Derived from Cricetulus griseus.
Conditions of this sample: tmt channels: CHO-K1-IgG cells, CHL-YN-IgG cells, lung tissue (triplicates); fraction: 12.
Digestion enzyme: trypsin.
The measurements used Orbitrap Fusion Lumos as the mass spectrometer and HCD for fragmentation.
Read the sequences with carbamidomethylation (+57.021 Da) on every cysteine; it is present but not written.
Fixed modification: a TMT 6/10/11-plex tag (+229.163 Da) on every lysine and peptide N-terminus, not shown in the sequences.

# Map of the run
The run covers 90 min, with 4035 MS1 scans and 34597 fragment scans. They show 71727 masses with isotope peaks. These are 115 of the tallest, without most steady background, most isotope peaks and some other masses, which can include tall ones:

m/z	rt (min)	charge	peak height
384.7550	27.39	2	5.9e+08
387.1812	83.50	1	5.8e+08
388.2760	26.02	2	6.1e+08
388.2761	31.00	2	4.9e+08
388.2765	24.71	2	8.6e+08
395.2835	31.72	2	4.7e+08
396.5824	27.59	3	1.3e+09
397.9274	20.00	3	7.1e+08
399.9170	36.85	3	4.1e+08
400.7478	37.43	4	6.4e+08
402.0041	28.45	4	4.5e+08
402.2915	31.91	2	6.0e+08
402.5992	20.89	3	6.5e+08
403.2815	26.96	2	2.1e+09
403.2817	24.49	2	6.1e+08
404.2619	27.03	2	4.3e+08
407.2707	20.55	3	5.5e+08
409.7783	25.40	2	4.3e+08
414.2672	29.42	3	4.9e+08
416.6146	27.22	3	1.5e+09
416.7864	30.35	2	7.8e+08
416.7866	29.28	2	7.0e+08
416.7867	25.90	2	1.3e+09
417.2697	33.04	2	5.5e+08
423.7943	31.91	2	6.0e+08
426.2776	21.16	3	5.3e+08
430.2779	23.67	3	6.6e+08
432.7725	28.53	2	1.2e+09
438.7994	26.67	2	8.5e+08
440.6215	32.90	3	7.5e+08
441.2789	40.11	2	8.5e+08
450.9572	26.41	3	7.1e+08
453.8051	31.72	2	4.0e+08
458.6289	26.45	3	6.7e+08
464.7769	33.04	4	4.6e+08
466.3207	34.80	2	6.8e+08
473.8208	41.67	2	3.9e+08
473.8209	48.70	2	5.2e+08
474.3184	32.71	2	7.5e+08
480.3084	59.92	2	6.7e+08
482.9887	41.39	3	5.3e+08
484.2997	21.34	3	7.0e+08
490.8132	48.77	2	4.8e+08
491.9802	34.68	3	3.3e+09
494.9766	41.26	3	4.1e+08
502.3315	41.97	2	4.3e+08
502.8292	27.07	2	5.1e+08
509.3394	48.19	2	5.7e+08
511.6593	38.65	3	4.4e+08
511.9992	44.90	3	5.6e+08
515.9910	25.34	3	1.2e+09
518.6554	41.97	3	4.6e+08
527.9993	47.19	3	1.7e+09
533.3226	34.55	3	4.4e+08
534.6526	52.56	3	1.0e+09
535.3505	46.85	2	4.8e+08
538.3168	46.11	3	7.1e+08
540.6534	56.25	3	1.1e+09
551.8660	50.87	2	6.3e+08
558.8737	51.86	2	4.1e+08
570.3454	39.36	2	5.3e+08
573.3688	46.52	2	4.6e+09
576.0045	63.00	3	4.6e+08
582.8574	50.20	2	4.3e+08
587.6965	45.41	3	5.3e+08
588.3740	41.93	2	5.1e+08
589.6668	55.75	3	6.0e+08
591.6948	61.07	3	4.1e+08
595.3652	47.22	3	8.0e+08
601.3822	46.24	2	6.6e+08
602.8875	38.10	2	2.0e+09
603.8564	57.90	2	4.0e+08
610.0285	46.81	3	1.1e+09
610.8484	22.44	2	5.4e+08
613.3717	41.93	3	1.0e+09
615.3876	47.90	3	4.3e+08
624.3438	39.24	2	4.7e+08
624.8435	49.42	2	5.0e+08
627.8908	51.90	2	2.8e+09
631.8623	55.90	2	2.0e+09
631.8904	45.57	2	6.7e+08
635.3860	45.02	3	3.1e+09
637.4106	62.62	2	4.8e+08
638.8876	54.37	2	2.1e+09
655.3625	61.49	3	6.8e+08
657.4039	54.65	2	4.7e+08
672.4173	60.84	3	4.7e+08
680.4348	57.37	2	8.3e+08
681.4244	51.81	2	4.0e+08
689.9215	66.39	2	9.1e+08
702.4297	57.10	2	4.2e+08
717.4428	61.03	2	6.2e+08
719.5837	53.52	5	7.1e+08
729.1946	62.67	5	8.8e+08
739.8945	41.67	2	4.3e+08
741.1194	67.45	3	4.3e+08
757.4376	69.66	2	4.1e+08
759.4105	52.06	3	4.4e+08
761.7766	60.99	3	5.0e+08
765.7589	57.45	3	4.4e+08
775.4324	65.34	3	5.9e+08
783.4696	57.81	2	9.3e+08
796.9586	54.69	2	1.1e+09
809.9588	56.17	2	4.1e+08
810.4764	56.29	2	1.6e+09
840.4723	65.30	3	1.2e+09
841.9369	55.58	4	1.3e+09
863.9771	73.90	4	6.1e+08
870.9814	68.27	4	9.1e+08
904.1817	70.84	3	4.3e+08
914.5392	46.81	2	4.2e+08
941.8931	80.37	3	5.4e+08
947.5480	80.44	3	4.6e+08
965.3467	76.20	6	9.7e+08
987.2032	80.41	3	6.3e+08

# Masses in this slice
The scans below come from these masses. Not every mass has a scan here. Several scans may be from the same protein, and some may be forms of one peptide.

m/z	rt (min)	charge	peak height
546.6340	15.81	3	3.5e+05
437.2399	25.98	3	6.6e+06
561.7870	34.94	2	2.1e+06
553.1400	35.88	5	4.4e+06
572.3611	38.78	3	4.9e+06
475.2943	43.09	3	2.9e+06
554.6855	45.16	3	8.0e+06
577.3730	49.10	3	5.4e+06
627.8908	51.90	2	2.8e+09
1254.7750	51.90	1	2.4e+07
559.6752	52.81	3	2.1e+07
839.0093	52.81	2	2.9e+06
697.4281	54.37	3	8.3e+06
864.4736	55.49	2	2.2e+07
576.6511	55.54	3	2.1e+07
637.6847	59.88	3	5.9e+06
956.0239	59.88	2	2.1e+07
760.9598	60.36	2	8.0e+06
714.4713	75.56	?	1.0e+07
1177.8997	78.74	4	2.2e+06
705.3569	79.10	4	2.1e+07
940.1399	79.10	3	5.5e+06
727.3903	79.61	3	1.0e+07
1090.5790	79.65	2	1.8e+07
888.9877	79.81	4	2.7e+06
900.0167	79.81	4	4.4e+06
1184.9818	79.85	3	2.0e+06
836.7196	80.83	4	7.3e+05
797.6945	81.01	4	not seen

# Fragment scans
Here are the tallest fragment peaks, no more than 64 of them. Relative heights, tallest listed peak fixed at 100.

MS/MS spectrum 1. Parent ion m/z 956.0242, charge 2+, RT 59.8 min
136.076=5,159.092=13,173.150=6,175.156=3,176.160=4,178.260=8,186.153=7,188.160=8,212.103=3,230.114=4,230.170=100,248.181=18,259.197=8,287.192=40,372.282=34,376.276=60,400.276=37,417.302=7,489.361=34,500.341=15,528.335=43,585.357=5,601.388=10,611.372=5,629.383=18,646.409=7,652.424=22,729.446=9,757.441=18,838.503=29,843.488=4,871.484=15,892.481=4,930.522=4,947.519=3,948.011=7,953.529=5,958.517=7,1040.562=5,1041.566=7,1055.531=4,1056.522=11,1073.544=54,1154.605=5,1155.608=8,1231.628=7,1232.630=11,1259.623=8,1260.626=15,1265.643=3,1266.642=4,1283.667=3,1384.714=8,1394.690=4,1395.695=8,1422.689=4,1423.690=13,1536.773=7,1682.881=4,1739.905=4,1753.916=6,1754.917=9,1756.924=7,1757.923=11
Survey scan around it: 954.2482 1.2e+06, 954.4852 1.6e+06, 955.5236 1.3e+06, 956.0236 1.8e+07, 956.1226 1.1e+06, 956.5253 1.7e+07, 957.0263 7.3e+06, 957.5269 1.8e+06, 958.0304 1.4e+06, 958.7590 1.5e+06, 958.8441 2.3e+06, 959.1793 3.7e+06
Call: GLQTQNSDWYLK (99%)
Matched peaks:
y1: 376.276
y2: 489.361
y3: 652.424
y4: 838.503
y5: 953.529
y6: 1040.562
y7: 1154.605
b1: 287.192
b2: 400.276
b3: 528.335
b4: 629.383
b5: 757.441
b6: 871.484
b7: 958.517
b8: 1073.544
b9: 1259.623
b10: 1422.689
y8-NH3: 1265.643
b4-H2O: 611.372
b8-H2O: 1055.531
b8-NH3: 1056.522
a1: 259.197
a2: 372.282
a3: 500.341
a4: 601.388
a5: 729.446
a6: 843.488
a7: 930.522
a9: 1231.628
a10: 1394.690
precursor-NH3++: 947.519
QT-H2O internal: 212.103
QT internal: 230.114
imm Y: 136.076
imm W: 159.092
whole tag: 230.170
y8-NH3 iso1: 1266.642

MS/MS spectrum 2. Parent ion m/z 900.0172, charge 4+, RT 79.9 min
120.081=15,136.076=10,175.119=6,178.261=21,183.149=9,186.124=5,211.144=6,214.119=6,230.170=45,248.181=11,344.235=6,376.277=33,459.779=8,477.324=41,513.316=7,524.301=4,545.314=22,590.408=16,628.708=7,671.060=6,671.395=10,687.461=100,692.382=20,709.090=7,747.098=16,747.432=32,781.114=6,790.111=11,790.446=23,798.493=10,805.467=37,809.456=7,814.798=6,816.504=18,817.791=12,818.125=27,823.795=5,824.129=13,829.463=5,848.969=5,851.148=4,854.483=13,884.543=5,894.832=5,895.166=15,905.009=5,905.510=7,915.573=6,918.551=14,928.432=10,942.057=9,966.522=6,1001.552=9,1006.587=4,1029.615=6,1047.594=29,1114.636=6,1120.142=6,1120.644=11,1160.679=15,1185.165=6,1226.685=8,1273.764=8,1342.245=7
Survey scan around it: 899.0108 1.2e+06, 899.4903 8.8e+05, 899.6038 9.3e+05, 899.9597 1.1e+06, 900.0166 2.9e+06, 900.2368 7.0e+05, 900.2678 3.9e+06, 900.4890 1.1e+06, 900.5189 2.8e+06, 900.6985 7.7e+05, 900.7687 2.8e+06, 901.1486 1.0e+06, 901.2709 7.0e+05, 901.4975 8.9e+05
Call: SLDFLIELLHKDQLDETVNVEPLTK (99%)
Matched peaks:
y1: 376.277
y2: 477.324
y3: 590.408
y4: 687.461
y4++: 344.235
y5: 816.504
y6: 915.573
y7: 1029.615
b3: 545.314
b4: 692.382
b5: 805.467
b6: 918.551
b7: 1047.594
b8: 1160.679
b9: 1273.764
b11++: 884.543
b12++: 942.057
b13+++: 671.060
b15++: 1120.142
b15+++: 747.098
b16+++: 790.111
b17+++: 823.795
b19+++: 894.832
y5-H2O: 798.493
y13-H2O++: 848.969
b17-NH3++: 1226.685
PL-CO internal: 183.149
VN-CO internal: 186.124
PL internal: 211.144
VN internal: 214.119
imm F: 120.081
whole tag: 230.170
b13+++ iso1: 671.395
b15+++ iso1: 747.432
b16+++ iso1: 790.446
b17+++ iso1: 824.129
b15++ iso1: 1120.644

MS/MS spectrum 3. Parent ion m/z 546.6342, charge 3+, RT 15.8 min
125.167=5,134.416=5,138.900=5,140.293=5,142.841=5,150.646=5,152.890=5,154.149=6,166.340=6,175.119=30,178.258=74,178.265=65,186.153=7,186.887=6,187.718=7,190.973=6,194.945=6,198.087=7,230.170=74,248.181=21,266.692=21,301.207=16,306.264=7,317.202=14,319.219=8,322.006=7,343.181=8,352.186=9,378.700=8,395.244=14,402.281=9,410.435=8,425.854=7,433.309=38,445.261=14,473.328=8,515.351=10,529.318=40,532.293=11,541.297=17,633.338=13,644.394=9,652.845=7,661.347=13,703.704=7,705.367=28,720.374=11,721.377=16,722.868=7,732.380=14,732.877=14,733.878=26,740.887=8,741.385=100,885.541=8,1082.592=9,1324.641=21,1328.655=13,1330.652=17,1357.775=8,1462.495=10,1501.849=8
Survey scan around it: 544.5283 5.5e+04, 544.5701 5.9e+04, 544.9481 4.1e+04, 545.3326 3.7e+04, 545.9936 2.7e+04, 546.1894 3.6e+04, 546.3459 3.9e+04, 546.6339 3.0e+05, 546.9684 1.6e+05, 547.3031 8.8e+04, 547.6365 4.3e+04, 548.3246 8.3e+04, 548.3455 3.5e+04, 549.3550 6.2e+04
Call: SQSTSEQEKR (99%)
Matched peaks:
y1: 175.119
y2++: 266.692
y4++: 395.244
y9++: 661.347
b1: 317.202
b2: 445.261
b3: 532.293
b4: 633.338
b5: 720.374
y2-NH3: 515.351
y3-NH3: 644.394
whole tag: 230.170

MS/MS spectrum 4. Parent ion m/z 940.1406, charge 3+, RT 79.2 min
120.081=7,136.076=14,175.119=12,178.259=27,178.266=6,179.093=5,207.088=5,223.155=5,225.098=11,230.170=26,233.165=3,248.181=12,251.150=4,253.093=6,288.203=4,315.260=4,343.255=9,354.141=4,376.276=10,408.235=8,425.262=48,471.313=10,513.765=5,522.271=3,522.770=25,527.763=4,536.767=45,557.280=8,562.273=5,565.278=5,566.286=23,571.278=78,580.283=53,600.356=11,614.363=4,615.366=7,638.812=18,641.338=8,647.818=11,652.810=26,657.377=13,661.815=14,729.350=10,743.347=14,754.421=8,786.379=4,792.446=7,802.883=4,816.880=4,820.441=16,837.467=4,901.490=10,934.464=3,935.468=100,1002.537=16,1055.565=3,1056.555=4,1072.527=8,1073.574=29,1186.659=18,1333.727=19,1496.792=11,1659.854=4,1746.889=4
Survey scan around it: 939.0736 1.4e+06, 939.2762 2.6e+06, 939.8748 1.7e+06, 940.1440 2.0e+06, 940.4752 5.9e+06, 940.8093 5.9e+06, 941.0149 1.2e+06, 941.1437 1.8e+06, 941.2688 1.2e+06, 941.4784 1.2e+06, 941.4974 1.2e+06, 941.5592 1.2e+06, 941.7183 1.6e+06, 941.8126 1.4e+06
Call: LQEGYDHSYYFIATFITDHIR (99%)
Matched peaks:
y1: 175.119
y2: 288.203
y3: 425.262
y5: 641.338
y6: 754.421
y7: 901.490
y8: 1002.537
y9: 1073.574
y10: 1186.659
y11: 1333.727
y12: 1496.792
y13: 1659.854
y14: 1746.889
b1: 343.255
b2: 471.313
b3: 600.356
b4: 657.377
b5: 820.441
b6: 935.468
b7: 1072.527
b7++: 536.767
b8++: 580.283
b9++: 661.815
b10++: 743.347
b11++: 816.880
y3-NH3: 408.235
y9-H2O: 1055.565
y9-NH3: 1056.555
b7-H2O++: 527.763
b8-H2O++: 571.278
b9-H2O++: 652.810
a1: 315.260
a5: 792.446
precursor-NH3+++: 934.464
HS-H2O internal: 207.088
HI-CO internal: 223.155
HS internal: 225.098
HI internal: 251.150
DH internal: 253.093
TDH internal: 354.141
imm F: 120.081
imm Y: 136.076
whole tag: 230.170

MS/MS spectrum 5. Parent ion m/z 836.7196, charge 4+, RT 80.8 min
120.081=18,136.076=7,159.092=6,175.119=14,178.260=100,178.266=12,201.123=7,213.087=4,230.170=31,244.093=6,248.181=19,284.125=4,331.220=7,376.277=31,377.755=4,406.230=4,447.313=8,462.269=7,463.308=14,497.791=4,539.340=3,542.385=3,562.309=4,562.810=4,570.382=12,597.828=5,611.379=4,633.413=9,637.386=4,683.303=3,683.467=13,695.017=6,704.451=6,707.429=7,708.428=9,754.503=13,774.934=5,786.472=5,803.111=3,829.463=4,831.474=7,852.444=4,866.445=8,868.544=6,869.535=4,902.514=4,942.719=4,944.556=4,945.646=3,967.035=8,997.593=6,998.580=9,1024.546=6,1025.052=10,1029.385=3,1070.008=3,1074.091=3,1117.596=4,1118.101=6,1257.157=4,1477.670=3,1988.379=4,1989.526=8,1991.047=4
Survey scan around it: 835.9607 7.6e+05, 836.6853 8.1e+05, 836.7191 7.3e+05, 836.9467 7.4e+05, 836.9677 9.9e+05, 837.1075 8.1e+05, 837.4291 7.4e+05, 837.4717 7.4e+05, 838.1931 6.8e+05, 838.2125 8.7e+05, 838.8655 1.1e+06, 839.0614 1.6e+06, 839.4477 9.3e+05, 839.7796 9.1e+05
Call: IGGILANELSVDEAALHAAVIAINEAIDRR (90%)
Matched peaks:
y1: 175.119
y2: 331.220
y14++: 774.934
y15++: 831.474
y17++: 902.514
y19++: 1024.546
y20++: 1074.091
y21++: 1117.596
b4: 570.382
b5: 683.467
b6: 754.503
b7: 868.544
b8: 997.593
b17++: 967.035
a4: 542.385
whole tag: 230.170
y19++ iso1: 1025.052
y21++ iso1: 1118.101

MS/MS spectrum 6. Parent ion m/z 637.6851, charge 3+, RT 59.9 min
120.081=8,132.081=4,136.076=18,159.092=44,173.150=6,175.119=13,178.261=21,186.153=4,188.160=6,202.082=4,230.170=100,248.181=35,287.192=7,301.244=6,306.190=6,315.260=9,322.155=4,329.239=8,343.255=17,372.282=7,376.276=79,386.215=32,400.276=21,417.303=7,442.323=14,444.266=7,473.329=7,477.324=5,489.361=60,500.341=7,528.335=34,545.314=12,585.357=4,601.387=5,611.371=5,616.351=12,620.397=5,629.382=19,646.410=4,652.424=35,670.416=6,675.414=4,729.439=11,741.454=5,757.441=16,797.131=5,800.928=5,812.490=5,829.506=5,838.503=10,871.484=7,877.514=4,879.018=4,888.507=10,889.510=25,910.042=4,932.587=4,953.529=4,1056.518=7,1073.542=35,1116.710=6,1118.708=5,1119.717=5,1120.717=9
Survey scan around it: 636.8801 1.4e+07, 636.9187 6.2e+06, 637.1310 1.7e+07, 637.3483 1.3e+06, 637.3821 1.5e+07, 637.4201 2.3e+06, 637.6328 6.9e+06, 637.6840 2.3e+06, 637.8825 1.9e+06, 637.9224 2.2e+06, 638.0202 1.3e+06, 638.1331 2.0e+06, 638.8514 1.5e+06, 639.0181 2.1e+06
Same neutral mass as scan 1, at another charge and at about the same time. The peaks in common include scan 1's b5, b6, b8, y1, y2, y3, y4 and y5.
Call: GLQTQNSDWYLK (99%)
Matched peaks:
y1: 376.276
y2: 489.361
y3: 652.424
y4: 838.503
y5: 953.529
b1: 287.192
b2: 400.276
b3: 528.335
b4: 629.382
b5: 757.441
b6: 871.484
b8: 1073.542
b4-H2O: 611.371
b8-NH3: 1056.518
a2: 372.282
a3: 500.341
a4: 601.387
NS internal: 202.082
imm Y: 136.076
imm W: 159.092
whole tag: 230.170

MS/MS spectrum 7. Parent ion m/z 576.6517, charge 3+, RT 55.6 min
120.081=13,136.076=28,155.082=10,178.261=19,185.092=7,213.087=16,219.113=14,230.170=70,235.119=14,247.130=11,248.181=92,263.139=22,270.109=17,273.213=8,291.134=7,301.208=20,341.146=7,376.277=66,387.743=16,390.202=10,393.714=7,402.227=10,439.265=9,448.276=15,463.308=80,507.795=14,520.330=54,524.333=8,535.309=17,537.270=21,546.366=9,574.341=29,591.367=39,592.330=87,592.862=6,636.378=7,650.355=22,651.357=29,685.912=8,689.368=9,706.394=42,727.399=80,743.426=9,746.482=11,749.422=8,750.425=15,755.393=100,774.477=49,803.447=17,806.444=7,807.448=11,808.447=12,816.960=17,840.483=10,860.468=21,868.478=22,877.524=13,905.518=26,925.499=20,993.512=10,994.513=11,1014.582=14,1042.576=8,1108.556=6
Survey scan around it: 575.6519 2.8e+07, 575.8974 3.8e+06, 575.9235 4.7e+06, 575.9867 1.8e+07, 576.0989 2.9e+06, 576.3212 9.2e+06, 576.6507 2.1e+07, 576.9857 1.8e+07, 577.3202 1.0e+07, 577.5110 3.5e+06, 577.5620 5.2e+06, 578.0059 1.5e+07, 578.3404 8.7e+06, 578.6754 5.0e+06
Call: AFSGYLGPDQSK (99%)
Matched peaks:
y1: 376.277
y2: 463.308
y3: 591.367
y4: 706.394
y5: 803.447
y5++: 402.227
y6: 860.468
b1: 301.208
b2: 448.276
b3: 535.309
b4: 592.330
b5: 755.393
b6: 868.478
b7: 925.499
y3-NH3: 574.341
y4-NH3: 689.368
y5-NH3++: 393.714
a1: 273.213
a5: 727.399
a6: 840.483
GP internal: 155.082
PD-CO internal: 185.092
PD internal: 213.087
GPD internal: 270.109
PDQ internal: 341.146
imm F: 120.081
imm Y: 136.076
whole tag: 230.170
Probably co-isolated: CFIVGADNVGSK/3 at m/z 575.65, with y3 520.330, b2 537.270, b3 650.355, b4 749.422, b5 806.444

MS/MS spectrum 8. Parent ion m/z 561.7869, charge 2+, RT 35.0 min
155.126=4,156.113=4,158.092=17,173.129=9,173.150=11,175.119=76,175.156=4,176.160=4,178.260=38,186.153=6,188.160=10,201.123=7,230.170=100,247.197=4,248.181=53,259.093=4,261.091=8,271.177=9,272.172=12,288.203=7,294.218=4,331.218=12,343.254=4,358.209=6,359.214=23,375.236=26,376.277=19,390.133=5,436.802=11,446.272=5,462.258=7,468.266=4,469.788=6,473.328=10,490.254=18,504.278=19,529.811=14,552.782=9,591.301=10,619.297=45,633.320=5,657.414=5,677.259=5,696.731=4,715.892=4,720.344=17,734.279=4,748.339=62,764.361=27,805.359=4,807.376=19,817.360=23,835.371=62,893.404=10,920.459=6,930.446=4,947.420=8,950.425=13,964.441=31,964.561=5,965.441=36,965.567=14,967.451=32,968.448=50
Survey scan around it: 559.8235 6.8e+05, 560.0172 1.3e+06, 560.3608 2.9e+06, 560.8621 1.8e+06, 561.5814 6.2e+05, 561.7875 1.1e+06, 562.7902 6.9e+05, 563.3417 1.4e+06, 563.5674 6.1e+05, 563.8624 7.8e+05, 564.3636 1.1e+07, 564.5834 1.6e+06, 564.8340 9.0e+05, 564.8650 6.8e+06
Call: EMEESIR (99%)
Matched peaks:
y1: 175.119
y2: 288.203
y3: 375.236
y4: 504.278
y5: 633.320
y6: 764.361
b1: 359.214
b2: 490.254
b3: 619.297
b4: 748.339
b5: 835.371
y1-NH3: 158.092
y2-NH3: 271.177
y3-NH3: 358.209
b5-H2O: 817.360
b6-H2O: 930.446
a1: 331.218
a2: 462.258
a3: 591.301
a4: 720.344
a5: 807.376
precursor-H2O++: 552.782
SI-CO internal: 173.129
SI internal: 201.123
EE internal: 259.093
ME internal: 261.091
MEE internal: 390.133
whole tag: 230.170

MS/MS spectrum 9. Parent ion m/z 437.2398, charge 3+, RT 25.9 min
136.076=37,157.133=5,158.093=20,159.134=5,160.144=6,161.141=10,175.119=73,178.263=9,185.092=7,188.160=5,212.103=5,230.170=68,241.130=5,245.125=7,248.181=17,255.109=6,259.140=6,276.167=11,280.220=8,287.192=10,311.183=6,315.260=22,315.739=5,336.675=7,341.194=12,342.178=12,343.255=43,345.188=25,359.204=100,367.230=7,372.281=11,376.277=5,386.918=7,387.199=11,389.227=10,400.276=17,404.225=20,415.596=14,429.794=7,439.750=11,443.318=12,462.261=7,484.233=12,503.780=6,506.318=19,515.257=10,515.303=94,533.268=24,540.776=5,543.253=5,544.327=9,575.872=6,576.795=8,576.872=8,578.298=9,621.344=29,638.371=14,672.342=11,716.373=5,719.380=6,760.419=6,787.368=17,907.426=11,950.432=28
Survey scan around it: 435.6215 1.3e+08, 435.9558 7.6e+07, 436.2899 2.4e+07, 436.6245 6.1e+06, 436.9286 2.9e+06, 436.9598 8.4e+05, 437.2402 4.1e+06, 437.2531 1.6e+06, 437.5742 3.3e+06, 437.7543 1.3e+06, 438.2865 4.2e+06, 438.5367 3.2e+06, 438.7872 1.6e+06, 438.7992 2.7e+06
Call: IYDREQTR (99%)
Matched peaks:
y1: 175.119
y2: 276.167
y3: 404.225
y4: 533.268
y5++: 345.188
y7++: 484.233
b1: 343.255
b2: 506.318
b3: 621.344
b4++: 389.227
y1-NH3: 158.093
y2-NH3: 259.140
y3-NH3: 387.199
y4-H2O: 515.257
y5-NH3: 672.342
y5-NH3++: 336.675
y6-NH3: 787.368
y7-NH3: 950.432
b4-NH3: 760.419
a1: 315.260
imm Y: 136.076
whole tag: 230.170

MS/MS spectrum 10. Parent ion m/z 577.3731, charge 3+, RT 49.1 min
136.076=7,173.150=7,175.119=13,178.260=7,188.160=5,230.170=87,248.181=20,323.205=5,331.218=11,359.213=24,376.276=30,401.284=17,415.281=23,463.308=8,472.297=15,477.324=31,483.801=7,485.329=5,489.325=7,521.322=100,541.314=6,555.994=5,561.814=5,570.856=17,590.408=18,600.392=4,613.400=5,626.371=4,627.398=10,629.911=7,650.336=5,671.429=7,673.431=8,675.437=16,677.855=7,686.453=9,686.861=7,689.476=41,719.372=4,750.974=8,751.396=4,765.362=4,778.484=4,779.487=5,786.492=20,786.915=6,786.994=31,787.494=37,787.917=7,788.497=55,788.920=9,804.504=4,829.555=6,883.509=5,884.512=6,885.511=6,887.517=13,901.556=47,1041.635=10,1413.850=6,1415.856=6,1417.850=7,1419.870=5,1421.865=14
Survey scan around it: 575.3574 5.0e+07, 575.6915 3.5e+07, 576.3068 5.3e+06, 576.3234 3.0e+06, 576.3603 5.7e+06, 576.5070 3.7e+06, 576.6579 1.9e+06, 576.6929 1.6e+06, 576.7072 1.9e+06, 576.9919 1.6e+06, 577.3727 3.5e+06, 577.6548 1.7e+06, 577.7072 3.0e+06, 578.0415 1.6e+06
Call: ELKPDVITK (99%)
Matched peaks:
y1: 376.276
y2: 477.324
y3: 590.408
y4: 689.476
y5: 804.504
y6: 901.556
y7++: 629.911
y8++: 686.453
b1: 359.213
b2: 472.297
b3: 829.555
b3++: 415.281
b5: 1041.635
b5++: 521.322
b6++: 570.856
b7++: 627.398
y5-H2O: 786.492
a1: 331.218
whole tag: 230.170

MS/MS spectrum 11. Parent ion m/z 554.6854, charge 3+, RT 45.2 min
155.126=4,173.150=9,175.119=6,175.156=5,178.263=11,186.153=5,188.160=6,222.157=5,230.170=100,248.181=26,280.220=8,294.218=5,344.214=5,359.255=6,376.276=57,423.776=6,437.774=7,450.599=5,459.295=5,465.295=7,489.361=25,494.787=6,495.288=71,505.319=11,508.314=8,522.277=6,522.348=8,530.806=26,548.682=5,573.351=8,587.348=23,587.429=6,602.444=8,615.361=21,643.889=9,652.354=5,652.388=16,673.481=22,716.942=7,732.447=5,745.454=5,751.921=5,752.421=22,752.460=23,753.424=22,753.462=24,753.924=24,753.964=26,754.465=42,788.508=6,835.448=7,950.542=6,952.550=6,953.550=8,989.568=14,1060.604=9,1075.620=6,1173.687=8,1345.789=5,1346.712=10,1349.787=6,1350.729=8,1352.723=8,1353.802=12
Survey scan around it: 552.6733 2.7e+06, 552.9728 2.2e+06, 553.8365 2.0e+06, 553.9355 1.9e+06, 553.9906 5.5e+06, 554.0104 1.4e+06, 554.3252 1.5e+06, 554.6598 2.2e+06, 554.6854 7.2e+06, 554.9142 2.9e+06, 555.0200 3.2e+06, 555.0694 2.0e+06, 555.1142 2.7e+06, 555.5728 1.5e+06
Call: KGTEDALLK (99%)
Matched peaks:
y1: 376.276
y2: 489.361
y3: 602.444
y4: 673.481
y5: 788.508
y8: 1075.620
b1: 587.429
b1++: 294.218
b4++: 437.774
b5: 989.568
b5++: 495.288
b6: 1060.604
b6++: 530.806
b7: 1173.687
b7++: 587.348
b8++: 643.889
precursor-H2O+++: 548.682
whole tag: 230.170

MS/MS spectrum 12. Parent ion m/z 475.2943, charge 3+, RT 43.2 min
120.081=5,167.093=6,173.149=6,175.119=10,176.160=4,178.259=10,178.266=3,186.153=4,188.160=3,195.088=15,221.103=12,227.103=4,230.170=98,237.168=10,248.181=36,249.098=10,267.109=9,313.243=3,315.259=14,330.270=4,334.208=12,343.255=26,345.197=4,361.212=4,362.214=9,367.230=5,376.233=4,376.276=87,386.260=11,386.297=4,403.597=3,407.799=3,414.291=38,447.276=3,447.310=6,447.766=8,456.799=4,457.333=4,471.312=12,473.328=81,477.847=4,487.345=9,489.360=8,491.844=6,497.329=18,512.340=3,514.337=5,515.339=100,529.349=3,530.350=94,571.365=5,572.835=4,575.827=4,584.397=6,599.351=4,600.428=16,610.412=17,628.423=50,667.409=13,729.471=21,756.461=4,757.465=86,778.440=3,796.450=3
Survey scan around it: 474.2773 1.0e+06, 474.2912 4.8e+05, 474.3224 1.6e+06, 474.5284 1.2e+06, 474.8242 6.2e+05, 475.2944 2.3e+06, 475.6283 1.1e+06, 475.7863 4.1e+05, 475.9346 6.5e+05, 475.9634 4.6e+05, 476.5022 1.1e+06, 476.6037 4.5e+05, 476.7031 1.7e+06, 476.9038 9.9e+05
Call: LATIEHGPK (99%)
Matched peaks:
y1: 376.276
y2: 473.328
y2++: 237.168
y3: 530.350
y4: 667.409
y4++: 334.208
y5: 796.450
y8+++: 361.212
b1: 343.255
b2: 414.291
b3: 515.339
b4: 628.423
b5: 757.465
b6++: 447.766
y3-H2O: 512.340
y5-H2O: 778.440
b3-H2O: 497.329
b4-H2O: 610.412
a1: 315.259
a2: 386.297
a3: 487.345
a4: 600.428
a5: 729.471
HG-CO internal: 167.093
HG internal: 195.088
EH-H2O internal: 249.098
EH internal: 267.109
whole tag: 230.170

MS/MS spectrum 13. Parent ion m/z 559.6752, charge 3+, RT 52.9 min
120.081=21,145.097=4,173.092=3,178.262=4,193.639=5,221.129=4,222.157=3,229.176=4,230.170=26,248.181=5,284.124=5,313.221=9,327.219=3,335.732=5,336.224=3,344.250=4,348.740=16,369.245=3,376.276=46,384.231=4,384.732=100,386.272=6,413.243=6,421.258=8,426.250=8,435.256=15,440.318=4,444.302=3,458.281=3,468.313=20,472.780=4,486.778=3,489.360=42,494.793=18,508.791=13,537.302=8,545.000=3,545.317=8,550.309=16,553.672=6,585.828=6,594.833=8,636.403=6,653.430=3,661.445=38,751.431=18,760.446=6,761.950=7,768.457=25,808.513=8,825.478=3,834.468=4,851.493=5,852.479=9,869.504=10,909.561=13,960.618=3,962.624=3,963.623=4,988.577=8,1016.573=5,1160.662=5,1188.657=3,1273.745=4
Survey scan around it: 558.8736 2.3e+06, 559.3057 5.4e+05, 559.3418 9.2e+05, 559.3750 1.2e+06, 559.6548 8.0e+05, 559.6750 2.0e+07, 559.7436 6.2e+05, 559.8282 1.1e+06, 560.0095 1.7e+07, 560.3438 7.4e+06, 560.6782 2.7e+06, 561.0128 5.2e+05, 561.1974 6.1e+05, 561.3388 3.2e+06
Call: RVPADTFTALK (99%)
Matched peaks:
y1: 376.276
y2: 489.360
y4: 661.445
y5: 808.513
y6: 909.561
b1: 386.272
b1++: 193.639
b4: 653.430
b4++: 327.219
b5: 768.457
b5++: 384.732
b6: 869.504
b6++: 435.256
b7: 1016.573
b7++: 508.791
b9: 1188.657
b9++: 594.833
y10-H2O: 1273.745
b2-NH3: 468.313
b4-NH3: 636.403
b5-NH3: 751.431
b6-H2O: 851.493
b6-NH3: 852.479
b6-H2O++: 426.250
b8-H2O++: 550.309
b9-H2O++: 585.828
a7: 988.577
a9: 1160.662
precursor-H2O+++: 553.672
TA-CO internal: 145.097
TA internal: 173.092
PAD internal: 284.124
imm F: 120.081
whole tag: 230.170

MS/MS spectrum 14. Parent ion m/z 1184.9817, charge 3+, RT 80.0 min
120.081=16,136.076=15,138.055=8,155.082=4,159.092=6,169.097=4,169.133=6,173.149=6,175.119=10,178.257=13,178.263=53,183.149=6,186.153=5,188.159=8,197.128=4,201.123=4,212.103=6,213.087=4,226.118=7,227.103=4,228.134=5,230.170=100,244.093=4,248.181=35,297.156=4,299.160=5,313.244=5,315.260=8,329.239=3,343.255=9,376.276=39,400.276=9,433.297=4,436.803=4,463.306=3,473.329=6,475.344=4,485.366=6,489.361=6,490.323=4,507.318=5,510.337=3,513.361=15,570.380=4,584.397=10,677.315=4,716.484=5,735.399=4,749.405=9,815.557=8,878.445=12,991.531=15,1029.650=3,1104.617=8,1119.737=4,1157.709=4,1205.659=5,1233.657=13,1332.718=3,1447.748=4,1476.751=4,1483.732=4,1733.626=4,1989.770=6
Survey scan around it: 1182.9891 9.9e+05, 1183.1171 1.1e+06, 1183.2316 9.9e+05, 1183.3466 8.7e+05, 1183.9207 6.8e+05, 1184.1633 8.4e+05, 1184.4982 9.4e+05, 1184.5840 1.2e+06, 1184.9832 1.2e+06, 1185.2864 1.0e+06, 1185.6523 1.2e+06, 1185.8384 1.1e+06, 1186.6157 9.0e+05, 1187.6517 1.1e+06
Call: LGLAPQIQDLYGKVDFTEEEINNMK (90%)
Matched peaks:
y1: 376.276
y2: 507.318
y4: 735.399
y10: 1483.732
b1: 343.255
b2: 400.276
b3: 513.361
b4: 584.397
y21-NH3++: 1476.751
a1: 315.260
a3: 485.366
APQ internal: 297.156
imm F: 120.081
imm Y: 136.076
whole tag: 230.170

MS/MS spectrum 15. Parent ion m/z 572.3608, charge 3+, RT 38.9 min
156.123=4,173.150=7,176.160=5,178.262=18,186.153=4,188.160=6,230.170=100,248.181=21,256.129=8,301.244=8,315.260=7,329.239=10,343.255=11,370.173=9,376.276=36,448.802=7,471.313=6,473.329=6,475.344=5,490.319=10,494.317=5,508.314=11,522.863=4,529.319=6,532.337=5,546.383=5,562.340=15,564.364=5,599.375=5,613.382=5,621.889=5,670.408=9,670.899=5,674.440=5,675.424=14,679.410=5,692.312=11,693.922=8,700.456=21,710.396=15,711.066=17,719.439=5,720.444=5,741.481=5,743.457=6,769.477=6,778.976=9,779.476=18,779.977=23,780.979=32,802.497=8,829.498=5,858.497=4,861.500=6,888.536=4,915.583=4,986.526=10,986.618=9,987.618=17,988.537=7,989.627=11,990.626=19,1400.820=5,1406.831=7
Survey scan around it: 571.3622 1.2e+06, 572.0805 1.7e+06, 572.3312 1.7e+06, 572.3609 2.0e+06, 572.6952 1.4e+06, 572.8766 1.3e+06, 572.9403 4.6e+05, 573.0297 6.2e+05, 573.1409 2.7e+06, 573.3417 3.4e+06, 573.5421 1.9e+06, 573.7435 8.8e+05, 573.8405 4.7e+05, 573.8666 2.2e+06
Call: VAEKEPINK (99%)
Matched peaks:
y1: 376.276
y2: 490.319
y4: 700.456
y5: 829.498
y8++: 693.922
b1: 329.239
b3: 529.319
b5++: 508.314
b7++: 613.382
b8++: 670.408
a1: 301.244
whole tag: 230.170

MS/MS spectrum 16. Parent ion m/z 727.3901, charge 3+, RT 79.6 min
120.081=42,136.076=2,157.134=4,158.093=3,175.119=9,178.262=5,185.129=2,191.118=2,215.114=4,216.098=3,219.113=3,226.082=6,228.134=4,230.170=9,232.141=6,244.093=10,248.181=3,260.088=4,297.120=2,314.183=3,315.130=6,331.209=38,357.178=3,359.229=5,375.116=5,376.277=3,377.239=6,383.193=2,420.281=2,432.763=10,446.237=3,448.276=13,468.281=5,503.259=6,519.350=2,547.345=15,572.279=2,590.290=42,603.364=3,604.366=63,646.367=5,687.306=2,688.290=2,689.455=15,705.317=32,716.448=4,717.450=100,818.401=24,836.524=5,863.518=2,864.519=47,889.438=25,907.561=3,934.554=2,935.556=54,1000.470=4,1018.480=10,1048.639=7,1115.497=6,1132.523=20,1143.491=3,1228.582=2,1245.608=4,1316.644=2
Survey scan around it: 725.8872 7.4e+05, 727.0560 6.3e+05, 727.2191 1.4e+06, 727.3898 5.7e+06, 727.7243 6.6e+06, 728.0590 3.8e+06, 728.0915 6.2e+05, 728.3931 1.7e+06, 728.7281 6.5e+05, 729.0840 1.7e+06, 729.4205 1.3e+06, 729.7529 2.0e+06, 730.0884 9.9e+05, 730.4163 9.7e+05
Call: FAVGIFAINEAIDSGDVGR (99%)
Matched peaks:
y1: 175.119
y2: 232.141
y3: 331.209
y4: 446.237
y5: 503.259
y6: 590.290
y7: 705.317
y8: 818.401
y9: 889.438
y10: 1018.480
y11: 1132.523
y12: 1245.608
y13: 1316.644
b1: 377.239
b2: 448.276
b3: 547.345
b4: 604.366
b5: 717.450
b6: 864.519
b7: 935.556
b8: 1048.639
y1-NH3: 158.093
y2-NH3: 215.114
y3-NH3: 314.183
y6-H2O: 572.279
y7-H2O: 687.306
y7-NH3: 688.290
y10-H2O: 1000.470
y11-NH3: 1115.497
y12-NH3: 1228.582
a2: 420.281
a3: 519.350
a5: 689.455
a6: 836.524
a7: 907.561
AI-CO internal: 157.134
AI internal: 185.129
FA-CO internal: 191.118
NE-CO internal: 216.098
FA internal: 219.113
NE-H2O internal: 226.082
IN internal: 228.134
NE internal: 244.093
DSG internal: 260.088
NEA-H2O internal: 297.120
NEA internal: 315.130
INE internal: 357.178
DSGD internal: 375.116
imm F: 120.081
whole tag: 230.170

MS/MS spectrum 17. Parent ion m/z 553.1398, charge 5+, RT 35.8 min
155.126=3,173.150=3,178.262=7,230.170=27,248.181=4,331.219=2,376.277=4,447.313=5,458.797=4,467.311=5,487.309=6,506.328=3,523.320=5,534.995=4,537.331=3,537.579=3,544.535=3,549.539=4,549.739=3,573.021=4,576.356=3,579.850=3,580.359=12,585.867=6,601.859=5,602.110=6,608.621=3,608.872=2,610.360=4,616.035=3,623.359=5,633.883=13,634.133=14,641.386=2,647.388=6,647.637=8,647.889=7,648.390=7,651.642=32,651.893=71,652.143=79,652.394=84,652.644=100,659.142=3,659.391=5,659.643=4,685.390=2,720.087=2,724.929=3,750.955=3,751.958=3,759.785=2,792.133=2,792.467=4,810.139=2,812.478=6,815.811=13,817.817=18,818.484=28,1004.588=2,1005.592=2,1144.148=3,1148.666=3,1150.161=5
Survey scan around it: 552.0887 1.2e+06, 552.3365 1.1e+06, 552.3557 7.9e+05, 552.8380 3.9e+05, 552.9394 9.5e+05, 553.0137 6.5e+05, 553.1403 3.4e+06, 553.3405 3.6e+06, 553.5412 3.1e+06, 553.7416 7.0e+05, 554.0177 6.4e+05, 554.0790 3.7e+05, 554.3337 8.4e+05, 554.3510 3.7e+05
Call: TVKEEAEKPEKEAK (90%)
Matched peaks:
y1: 376.277
y2: 447.313
y3: 576.356
y4++: 467.311
y6++: 580.359
y7+++: 506.328
y9+++: 573.021
y10+++: 616.035
b1: 331.219
b4++: 458.797
b5++: 523.320
b7++: 623.359
b8+++: 534.995
b10+++: 610.360
precursor-H2O^5: 549.539
precursor-NH3^5: 549.739
whole tag: 230.170

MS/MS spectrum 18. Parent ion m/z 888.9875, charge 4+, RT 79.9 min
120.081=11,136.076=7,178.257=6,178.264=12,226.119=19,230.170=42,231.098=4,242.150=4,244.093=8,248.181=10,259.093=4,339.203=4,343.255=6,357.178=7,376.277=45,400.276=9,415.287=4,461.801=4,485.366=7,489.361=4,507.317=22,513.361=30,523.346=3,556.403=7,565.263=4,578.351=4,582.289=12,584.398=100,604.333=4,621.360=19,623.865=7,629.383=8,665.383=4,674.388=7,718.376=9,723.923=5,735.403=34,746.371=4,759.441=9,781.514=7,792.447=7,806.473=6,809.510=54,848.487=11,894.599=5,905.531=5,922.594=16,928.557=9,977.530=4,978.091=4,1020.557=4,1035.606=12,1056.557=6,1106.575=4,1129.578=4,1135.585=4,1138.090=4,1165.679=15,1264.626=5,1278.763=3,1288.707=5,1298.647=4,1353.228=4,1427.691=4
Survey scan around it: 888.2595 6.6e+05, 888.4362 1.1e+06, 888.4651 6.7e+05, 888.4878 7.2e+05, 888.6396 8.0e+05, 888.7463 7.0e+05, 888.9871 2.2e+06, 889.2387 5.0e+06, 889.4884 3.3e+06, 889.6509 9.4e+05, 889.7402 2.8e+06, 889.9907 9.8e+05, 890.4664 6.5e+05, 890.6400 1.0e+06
Same neutral mass as scan 14, in a different charge state and at about the same time. Recurring here: that scan's b1, b2, b3, b4, y1, y2 and y4.
Call: LGLAPQIQDLYGKVDFTEEEINNMK (99%)
Matched peaks:
y1: 376.277
y2: 507.317
y3: 621.360
y4: 735.403
y5: 848.487
y6: 977.530
y7: 1106.575
y14++: 1056.557
y15++: 1138.090
b1: 343.255
b2: 400.276
b3: 513.361
b4: 584.398
b6: 809.510
b7: 922.594
b9: 1165.679
b10: 1278.763
b13++: 928.557
b14++: 978.091
b15++: 1035.606
b19++: 1288.707
b20++: 1353.228
y3-NH3: 604.333
y4-NH3: 718.376
y15-NH3++: 1129.578
a3: 485.366
a4: 556.403
a6: 781.514
a7: 894.599
PQ internal: 226.119
TE internal: 231.098
QI internal: 242.150
QD internal: 244.093
EE internal: 259.093
PQI internal: 339.203
IQD internal: 357.178
GK internal: 415.287
YGK internal: 578.351
PQIQD internal: 582.289
GKVD internal: 629.383
imm F: 120.081
imm Y: 136.076
whole tag: 230.170

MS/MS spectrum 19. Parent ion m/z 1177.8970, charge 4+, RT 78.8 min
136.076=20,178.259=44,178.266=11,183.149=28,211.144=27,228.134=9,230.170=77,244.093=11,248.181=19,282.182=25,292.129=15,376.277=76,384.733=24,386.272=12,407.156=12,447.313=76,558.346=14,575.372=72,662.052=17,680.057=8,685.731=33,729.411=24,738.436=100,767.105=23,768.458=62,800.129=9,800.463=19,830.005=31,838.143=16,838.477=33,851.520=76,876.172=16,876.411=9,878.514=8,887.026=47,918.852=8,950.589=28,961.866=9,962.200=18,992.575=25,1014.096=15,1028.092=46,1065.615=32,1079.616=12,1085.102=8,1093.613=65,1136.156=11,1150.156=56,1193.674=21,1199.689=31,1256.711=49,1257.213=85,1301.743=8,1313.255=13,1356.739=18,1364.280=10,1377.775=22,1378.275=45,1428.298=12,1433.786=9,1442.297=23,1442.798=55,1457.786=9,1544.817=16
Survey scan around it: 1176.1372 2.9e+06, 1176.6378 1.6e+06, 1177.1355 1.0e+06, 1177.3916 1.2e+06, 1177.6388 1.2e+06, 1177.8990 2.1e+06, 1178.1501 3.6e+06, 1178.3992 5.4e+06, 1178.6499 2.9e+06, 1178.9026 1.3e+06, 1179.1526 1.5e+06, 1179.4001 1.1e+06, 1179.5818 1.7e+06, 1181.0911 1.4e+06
Against scan 13, the neutral mass is about 3031.56 Da heavier. Recurring here: scan 13's b1, b5, b5++ and y1.
Call: RVPADTFTALKNPNAMLVNLEEPLASTYQDVLYQAK (99%)
Matched peaks:
y1: 376.277
y2: 447.313
y3: 575.372
y4: 738.436
y5: 851.520
y6: 950.589
y7: 1065.615
y8: 1193.674
y9: 1356.739
y10: 1457.786
y11: 1544.817
b1: 386.272
b5: 768.458
b5++: 384.733
b10: 1301.743
b11++: 830.005
b12++: 887.026
b14++: 992.575
b14+++: 662.052
b15++: 1028.092
b15+++: 685.731
b16++: 1093.613
b16+++: 729.411
b17++: 1150.156
b17+++: 767.105
b18++: 1199.689
b18+++: 800.129
b19++: 1256.711
b19+++: 838.143
b20++: 1313.255
b21++: 1377.775
b21+++: 918.852
b22++: 1442.297
b22+++: 961.866
y3-NH3: 558.346
b12-NH3++: 878.514
b16-NH3++: 1085.102
b22-NH3++: 1433.786
PL-CO internal: 183.149
PL internal: 211.144
NL internal: 228.134
QD internal: 244.093
PLA internal: 282.182
YQ internal: 292.129
YQD internal: 407.156
imm Y: 136.076
whole tag: 230.170
b18+++ iso1: 800.463
b19+++ iso1: 838.477
b22+++ iso1: 962.200
b19++ iso1: 1257.213
b21++ iso1: 1378.275
b22++ iso1: 1442.798

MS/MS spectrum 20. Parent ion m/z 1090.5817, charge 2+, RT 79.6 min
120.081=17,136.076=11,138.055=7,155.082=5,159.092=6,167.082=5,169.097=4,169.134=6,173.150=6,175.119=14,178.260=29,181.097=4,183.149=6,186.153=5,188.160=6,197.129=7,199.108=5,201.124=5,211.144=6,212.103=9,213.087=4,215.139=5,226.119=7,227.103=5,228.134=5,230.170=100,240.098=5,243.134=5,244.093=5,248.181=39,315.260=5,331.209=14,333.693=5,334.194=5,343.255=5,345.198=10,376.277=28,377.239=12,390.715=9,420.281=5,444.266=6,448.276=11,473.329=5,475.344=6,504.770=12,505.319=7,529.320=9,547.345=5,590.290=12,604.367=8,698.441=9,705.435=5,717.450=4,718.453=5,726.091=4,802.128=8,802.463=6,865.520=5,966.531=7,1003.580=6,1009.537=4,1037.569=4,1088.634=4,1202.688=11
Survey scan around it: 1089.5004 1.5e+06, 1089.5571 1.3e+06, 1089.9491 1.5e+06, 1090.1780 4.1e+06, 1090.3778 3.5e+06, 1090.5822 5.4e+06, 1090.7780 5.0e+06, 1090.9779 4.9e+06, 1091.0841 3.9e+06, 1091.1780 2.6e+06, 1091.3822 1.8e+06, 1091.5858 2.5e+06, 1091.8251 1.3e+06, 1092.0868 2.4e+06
Same neutral mass as scan 16, in a different charge state and at about the same time. Shared peaks include that scan's b1, b2, b3, b4, b5, y1, y3 and y6.
Call: FAVGIFAINEAIDSGDVGR (90%)
Matched peaks:
y1: 175.119
y3: 331.209
y6: 590.290
b1: 377.239
b2: 448.276
b3: 547.345
b4: 604.367
b5: 717.450
a2: 420.281
imm F: 120.081
whole tag: 230.170

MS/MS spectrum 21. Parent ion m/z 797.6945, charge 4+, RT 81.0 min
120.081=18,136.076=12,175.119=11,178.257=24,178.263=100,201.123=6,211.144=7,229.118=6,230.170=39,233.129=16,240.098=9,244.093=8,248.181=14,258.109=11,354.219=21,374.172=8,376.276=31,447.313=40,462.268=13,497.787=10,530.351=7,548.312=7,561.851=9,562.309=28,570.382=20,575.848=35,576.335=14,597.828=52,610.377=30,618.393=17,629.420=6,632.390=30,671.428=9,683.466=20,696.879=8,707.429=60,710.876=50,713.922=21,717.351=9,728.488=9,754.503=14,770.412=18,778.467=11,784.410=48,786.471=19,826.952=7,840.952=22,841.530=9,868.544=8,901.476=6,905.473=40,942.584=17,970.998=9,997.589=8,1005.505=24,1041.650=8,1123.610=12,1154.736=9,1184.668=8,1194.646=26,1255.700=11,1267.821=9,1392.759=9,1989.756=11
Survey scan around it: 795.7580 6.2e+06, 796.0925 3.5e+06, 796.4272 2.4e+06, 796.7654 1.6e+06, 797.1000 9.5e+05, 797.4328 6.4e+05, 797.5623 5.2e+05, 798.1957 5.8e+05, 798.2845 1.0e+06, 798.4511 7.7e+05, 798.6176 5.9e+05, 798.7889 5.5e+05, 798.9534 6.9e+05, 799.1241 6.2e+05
Relative to scan 5, the neutral mass is about 156.10 Da lighter. The peaks in common include that scan's b4, b5, b6, b7, b8 and y1. Shifted by that mass, divided by the ion's charge: that scan's y14++ to 696.879 (y13++ here).
Call: IGGILANELSVDEAALHAAVIAINEAIDR (90%)
Matched peaks:
y1: 175.119
y6: 717.351
y8: 901.476
y11: 1184.668
y12: 1255.700
y13: 1392.759
y13++: 696.879
b4: 570.382
b5: 683.466
b6: 754.503
b7: 868.544
b8: 997.589
y10-H2O++: 548.312
whole tag: 230.170

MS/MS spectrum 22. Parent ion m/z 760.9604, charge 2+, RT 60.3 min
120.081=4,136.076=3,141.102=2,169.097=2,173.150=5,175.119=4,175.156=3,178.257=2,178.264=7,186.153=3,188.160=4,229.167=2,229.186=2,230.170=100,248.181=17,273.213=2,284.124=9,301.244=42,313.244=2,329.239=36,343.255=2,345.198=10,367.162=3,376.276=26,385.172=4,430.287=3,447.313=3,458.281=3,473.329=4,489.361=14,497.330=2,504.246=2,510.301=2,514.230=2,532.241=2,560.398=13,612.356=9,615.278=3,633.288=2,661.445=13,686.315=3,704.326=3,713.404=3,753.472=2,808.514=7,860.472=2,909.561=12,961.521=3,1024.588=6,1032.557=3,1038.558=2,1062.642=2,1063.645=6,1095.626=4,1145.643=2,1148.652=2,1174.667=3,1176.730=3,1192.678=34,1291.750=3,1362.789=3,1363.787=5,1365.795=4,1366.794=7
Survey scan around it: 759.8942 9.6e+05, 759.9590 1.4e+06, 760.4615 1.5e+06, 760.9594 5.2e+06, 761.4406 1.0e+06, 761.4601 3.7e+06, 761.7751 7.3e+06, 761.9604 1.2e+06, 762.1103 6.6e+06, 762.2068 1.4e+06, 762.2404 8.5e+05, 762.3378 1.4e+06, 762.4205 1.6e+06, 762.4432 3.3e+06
Against scan 13, this peptide measures about 156.10 Da lighter. Recurring here: scan 13's y1, y2, y4, y5 and y6. Moved by the same mass: scan 13's b4 to 497.330 (b3 here), b5 to 612.356 (b4 here), b6 to 713.404 (b5 here), b7 to 860.472 (b6 here), b9 to 1032.557 (b8 here).
Call: VPADTFTALK (99%)
Matched peaks:
y1: 376.276
y2: 489.361
y3: 560.398
y4: 661.445
y5: 808.514
y6: 909.561
y7: 1024.588
y8: 1095.626
y9: 1192.678
b1: 329.239
b3: 497.330
b4: 612.356
b5: 713.404
b6: 860.472
b7: 961.521
b8: 1032.557
b9: 1145.643
y9-H2O: 1174.667
a1: 301.244
PA-CO internal: 141.102
PA internal: 169.097
PAD internal: 284.124
PADT internal: 385.172
PADTF internal: 532.241
PADTFT internal: 633.288
imm F: 120.081
whole tag: 230.170

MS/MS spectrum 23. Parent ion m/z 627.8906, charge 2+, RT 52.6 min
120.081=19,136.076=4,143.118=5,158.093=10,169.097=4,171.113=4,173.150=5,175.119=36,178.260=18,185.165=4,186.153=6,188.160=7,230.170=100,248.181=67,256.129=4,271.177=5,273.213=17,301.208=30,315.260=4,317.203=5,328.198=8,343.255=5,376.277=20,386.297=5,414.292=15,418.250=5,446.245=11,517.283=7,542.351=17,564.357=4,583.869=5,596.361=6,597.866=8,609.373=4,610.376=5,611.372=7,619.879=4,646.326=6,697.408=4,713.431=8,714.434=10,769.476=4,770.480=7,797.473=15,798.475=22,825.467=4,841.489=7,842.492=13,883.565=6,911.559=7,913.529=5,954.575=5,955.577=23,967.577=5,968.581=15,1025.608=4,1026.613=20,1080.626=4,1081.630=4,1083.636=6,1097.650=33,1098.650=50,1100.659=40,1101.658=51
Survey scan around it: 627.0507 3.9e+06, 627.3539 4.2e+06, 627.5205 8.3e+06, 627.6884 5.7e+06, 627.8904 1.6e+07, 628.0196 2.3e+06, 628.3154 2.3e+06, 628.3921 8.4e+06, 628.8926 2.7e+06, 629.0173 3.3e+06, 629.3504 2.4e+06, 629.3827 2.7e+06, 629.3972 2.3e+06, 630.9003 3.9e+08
Call: ALQSPALGLR (99%)
Matched peaks:
y1: 175.119
y7: 713.431
y8: 841.489
y9: 954.575
b1: 301.208
b2: 414.292
b3: 542.351
b6: 797.473
b8: 967.577
y1-NH3: 158.093
y2-NH3: 271.177
y3-NH3: 328.198
y6-NH3: 609.373
b4-H2O: 611.372
a1: 273.213
a2: 386.297
a6: 769.476
SPA internal: 256.129
whole tag: 230.170

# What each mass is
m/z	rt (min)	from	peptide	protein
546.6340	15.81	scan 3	SQSTSEQEKR	Bcr
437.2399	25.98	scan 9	IYDREQTR	Iqgap1
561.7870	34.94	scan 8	EMEESIR	Glucosidase 2 subunit beta (G3H697)
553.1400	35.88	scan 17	TVKEEAEKPEKEAK	Glucosidase 2 subunit beta (G3H697)
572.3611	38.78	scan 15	VAEKEPINK	a variant or close relative of Bcr
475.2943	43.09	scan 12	LATIEHGPK	Srfbp1
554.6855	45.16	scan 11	KGTEDALLK	Srfbp1
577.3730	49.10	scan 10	ELKPDVITK	Srfbp1
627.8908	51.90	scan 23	ALQSPALGLR	Iqgap1
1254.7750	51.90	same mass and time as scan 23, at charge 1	ALQSPALGLR	Iqgap1
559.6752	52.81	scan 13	RVPADTFTALK	Iqgap1
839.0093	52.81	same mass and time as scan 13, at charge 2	RVPADTFTALK	Iqgap1
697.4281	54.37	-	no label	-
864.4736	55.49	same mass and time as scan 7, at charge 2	AFSGYLGPDQSK	S-formylglutathione hydrolase (A0A8C2MAB2)
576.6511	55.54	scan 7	AFSGYLGPDQSK	S-formylglutathione hydrolase (A0A8C2MAB2)
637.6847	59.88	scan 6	GLQTQNSDWYLK	Iqgap1
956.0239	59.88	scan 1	GLQTQNSDWYLK	Iqgap1
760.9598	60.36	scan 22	VPADTFTALK	Iqgap1
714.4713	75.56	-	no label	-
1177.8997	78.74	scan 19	RVPADTFTALKNPNAMLVNLEEPLASTYQDVLYQAK	Iqgap1
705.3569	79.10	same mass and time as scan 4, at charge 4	LQEGYDHSYYFIATFITDHIR	S-formylglutathione hydrolase (A0A8C2MAB2)
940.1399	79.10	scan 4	LQEGYDHSYYFIATFITDHIR	S-formylglutathione hydrolase (A0A8C2MAB2)
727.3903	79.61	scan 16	FAVGIFAINEAIDSGDVGR	Iqgap1
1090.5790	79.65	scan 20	FAVGIFAINEAIDSGDVGR	Iqgap1
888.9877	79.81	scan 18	LGLAPQIQDLYGKVDFTEEEINNMK	Iqgap1
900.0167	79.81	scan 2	SLDFLIELLHKDQLDETVNVEPLTK	Dynactin subunit 1 (A0A8C2QFC6)
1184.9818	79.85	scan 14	LGLAPQIQDLYGKVDFTEEEINNMK	Iqgap1
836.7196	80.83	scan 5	IGGILANELSVDEAALHAAVIAINEAIDRR	Iqgap1
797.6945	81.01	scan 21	IGGILANELSVDEAALHAAVIAINEAIDR	Iqgap1

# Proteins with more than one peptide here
- Scans 1, 5, 6, 9, 13, 14, 16, 18, 19, 20, 21, 22 and 23: 10 peptides of Ras GTPase-activating-like protein IQGAP1 (Iqgap1, A0A8C2MPD4). These scans cover residues 95-102, 162-186, 202-266, 327-348 and 623-641 of its 1657 residues.
- Scans 3 and 15: 2 peptides of BCR activator of RhoGEF and GTPase (Bcr, A0A8C2N0E3) or of its close relatives.
- Scans 4 and 7: 2 peptides of S-formylglutathione hydrolase (A0A8C2MAB2). These scans cover residues 197-208 and 264-284 of its 292 residues.
- Scans 8 and 17: 2 peptides of Glucosidase 2 subunit beta (I79_005851, G3H697). These scans cover residues 178-191 and 414-420 of its 556 residues.
- Scans 10, 11 and 12: 3 peptides of Serum response factor-binding protein 1 (Srfbp1, A0A3L7I6E9). These scans cover residues 52-60, 77-85 and 199-207 of its 440 residues.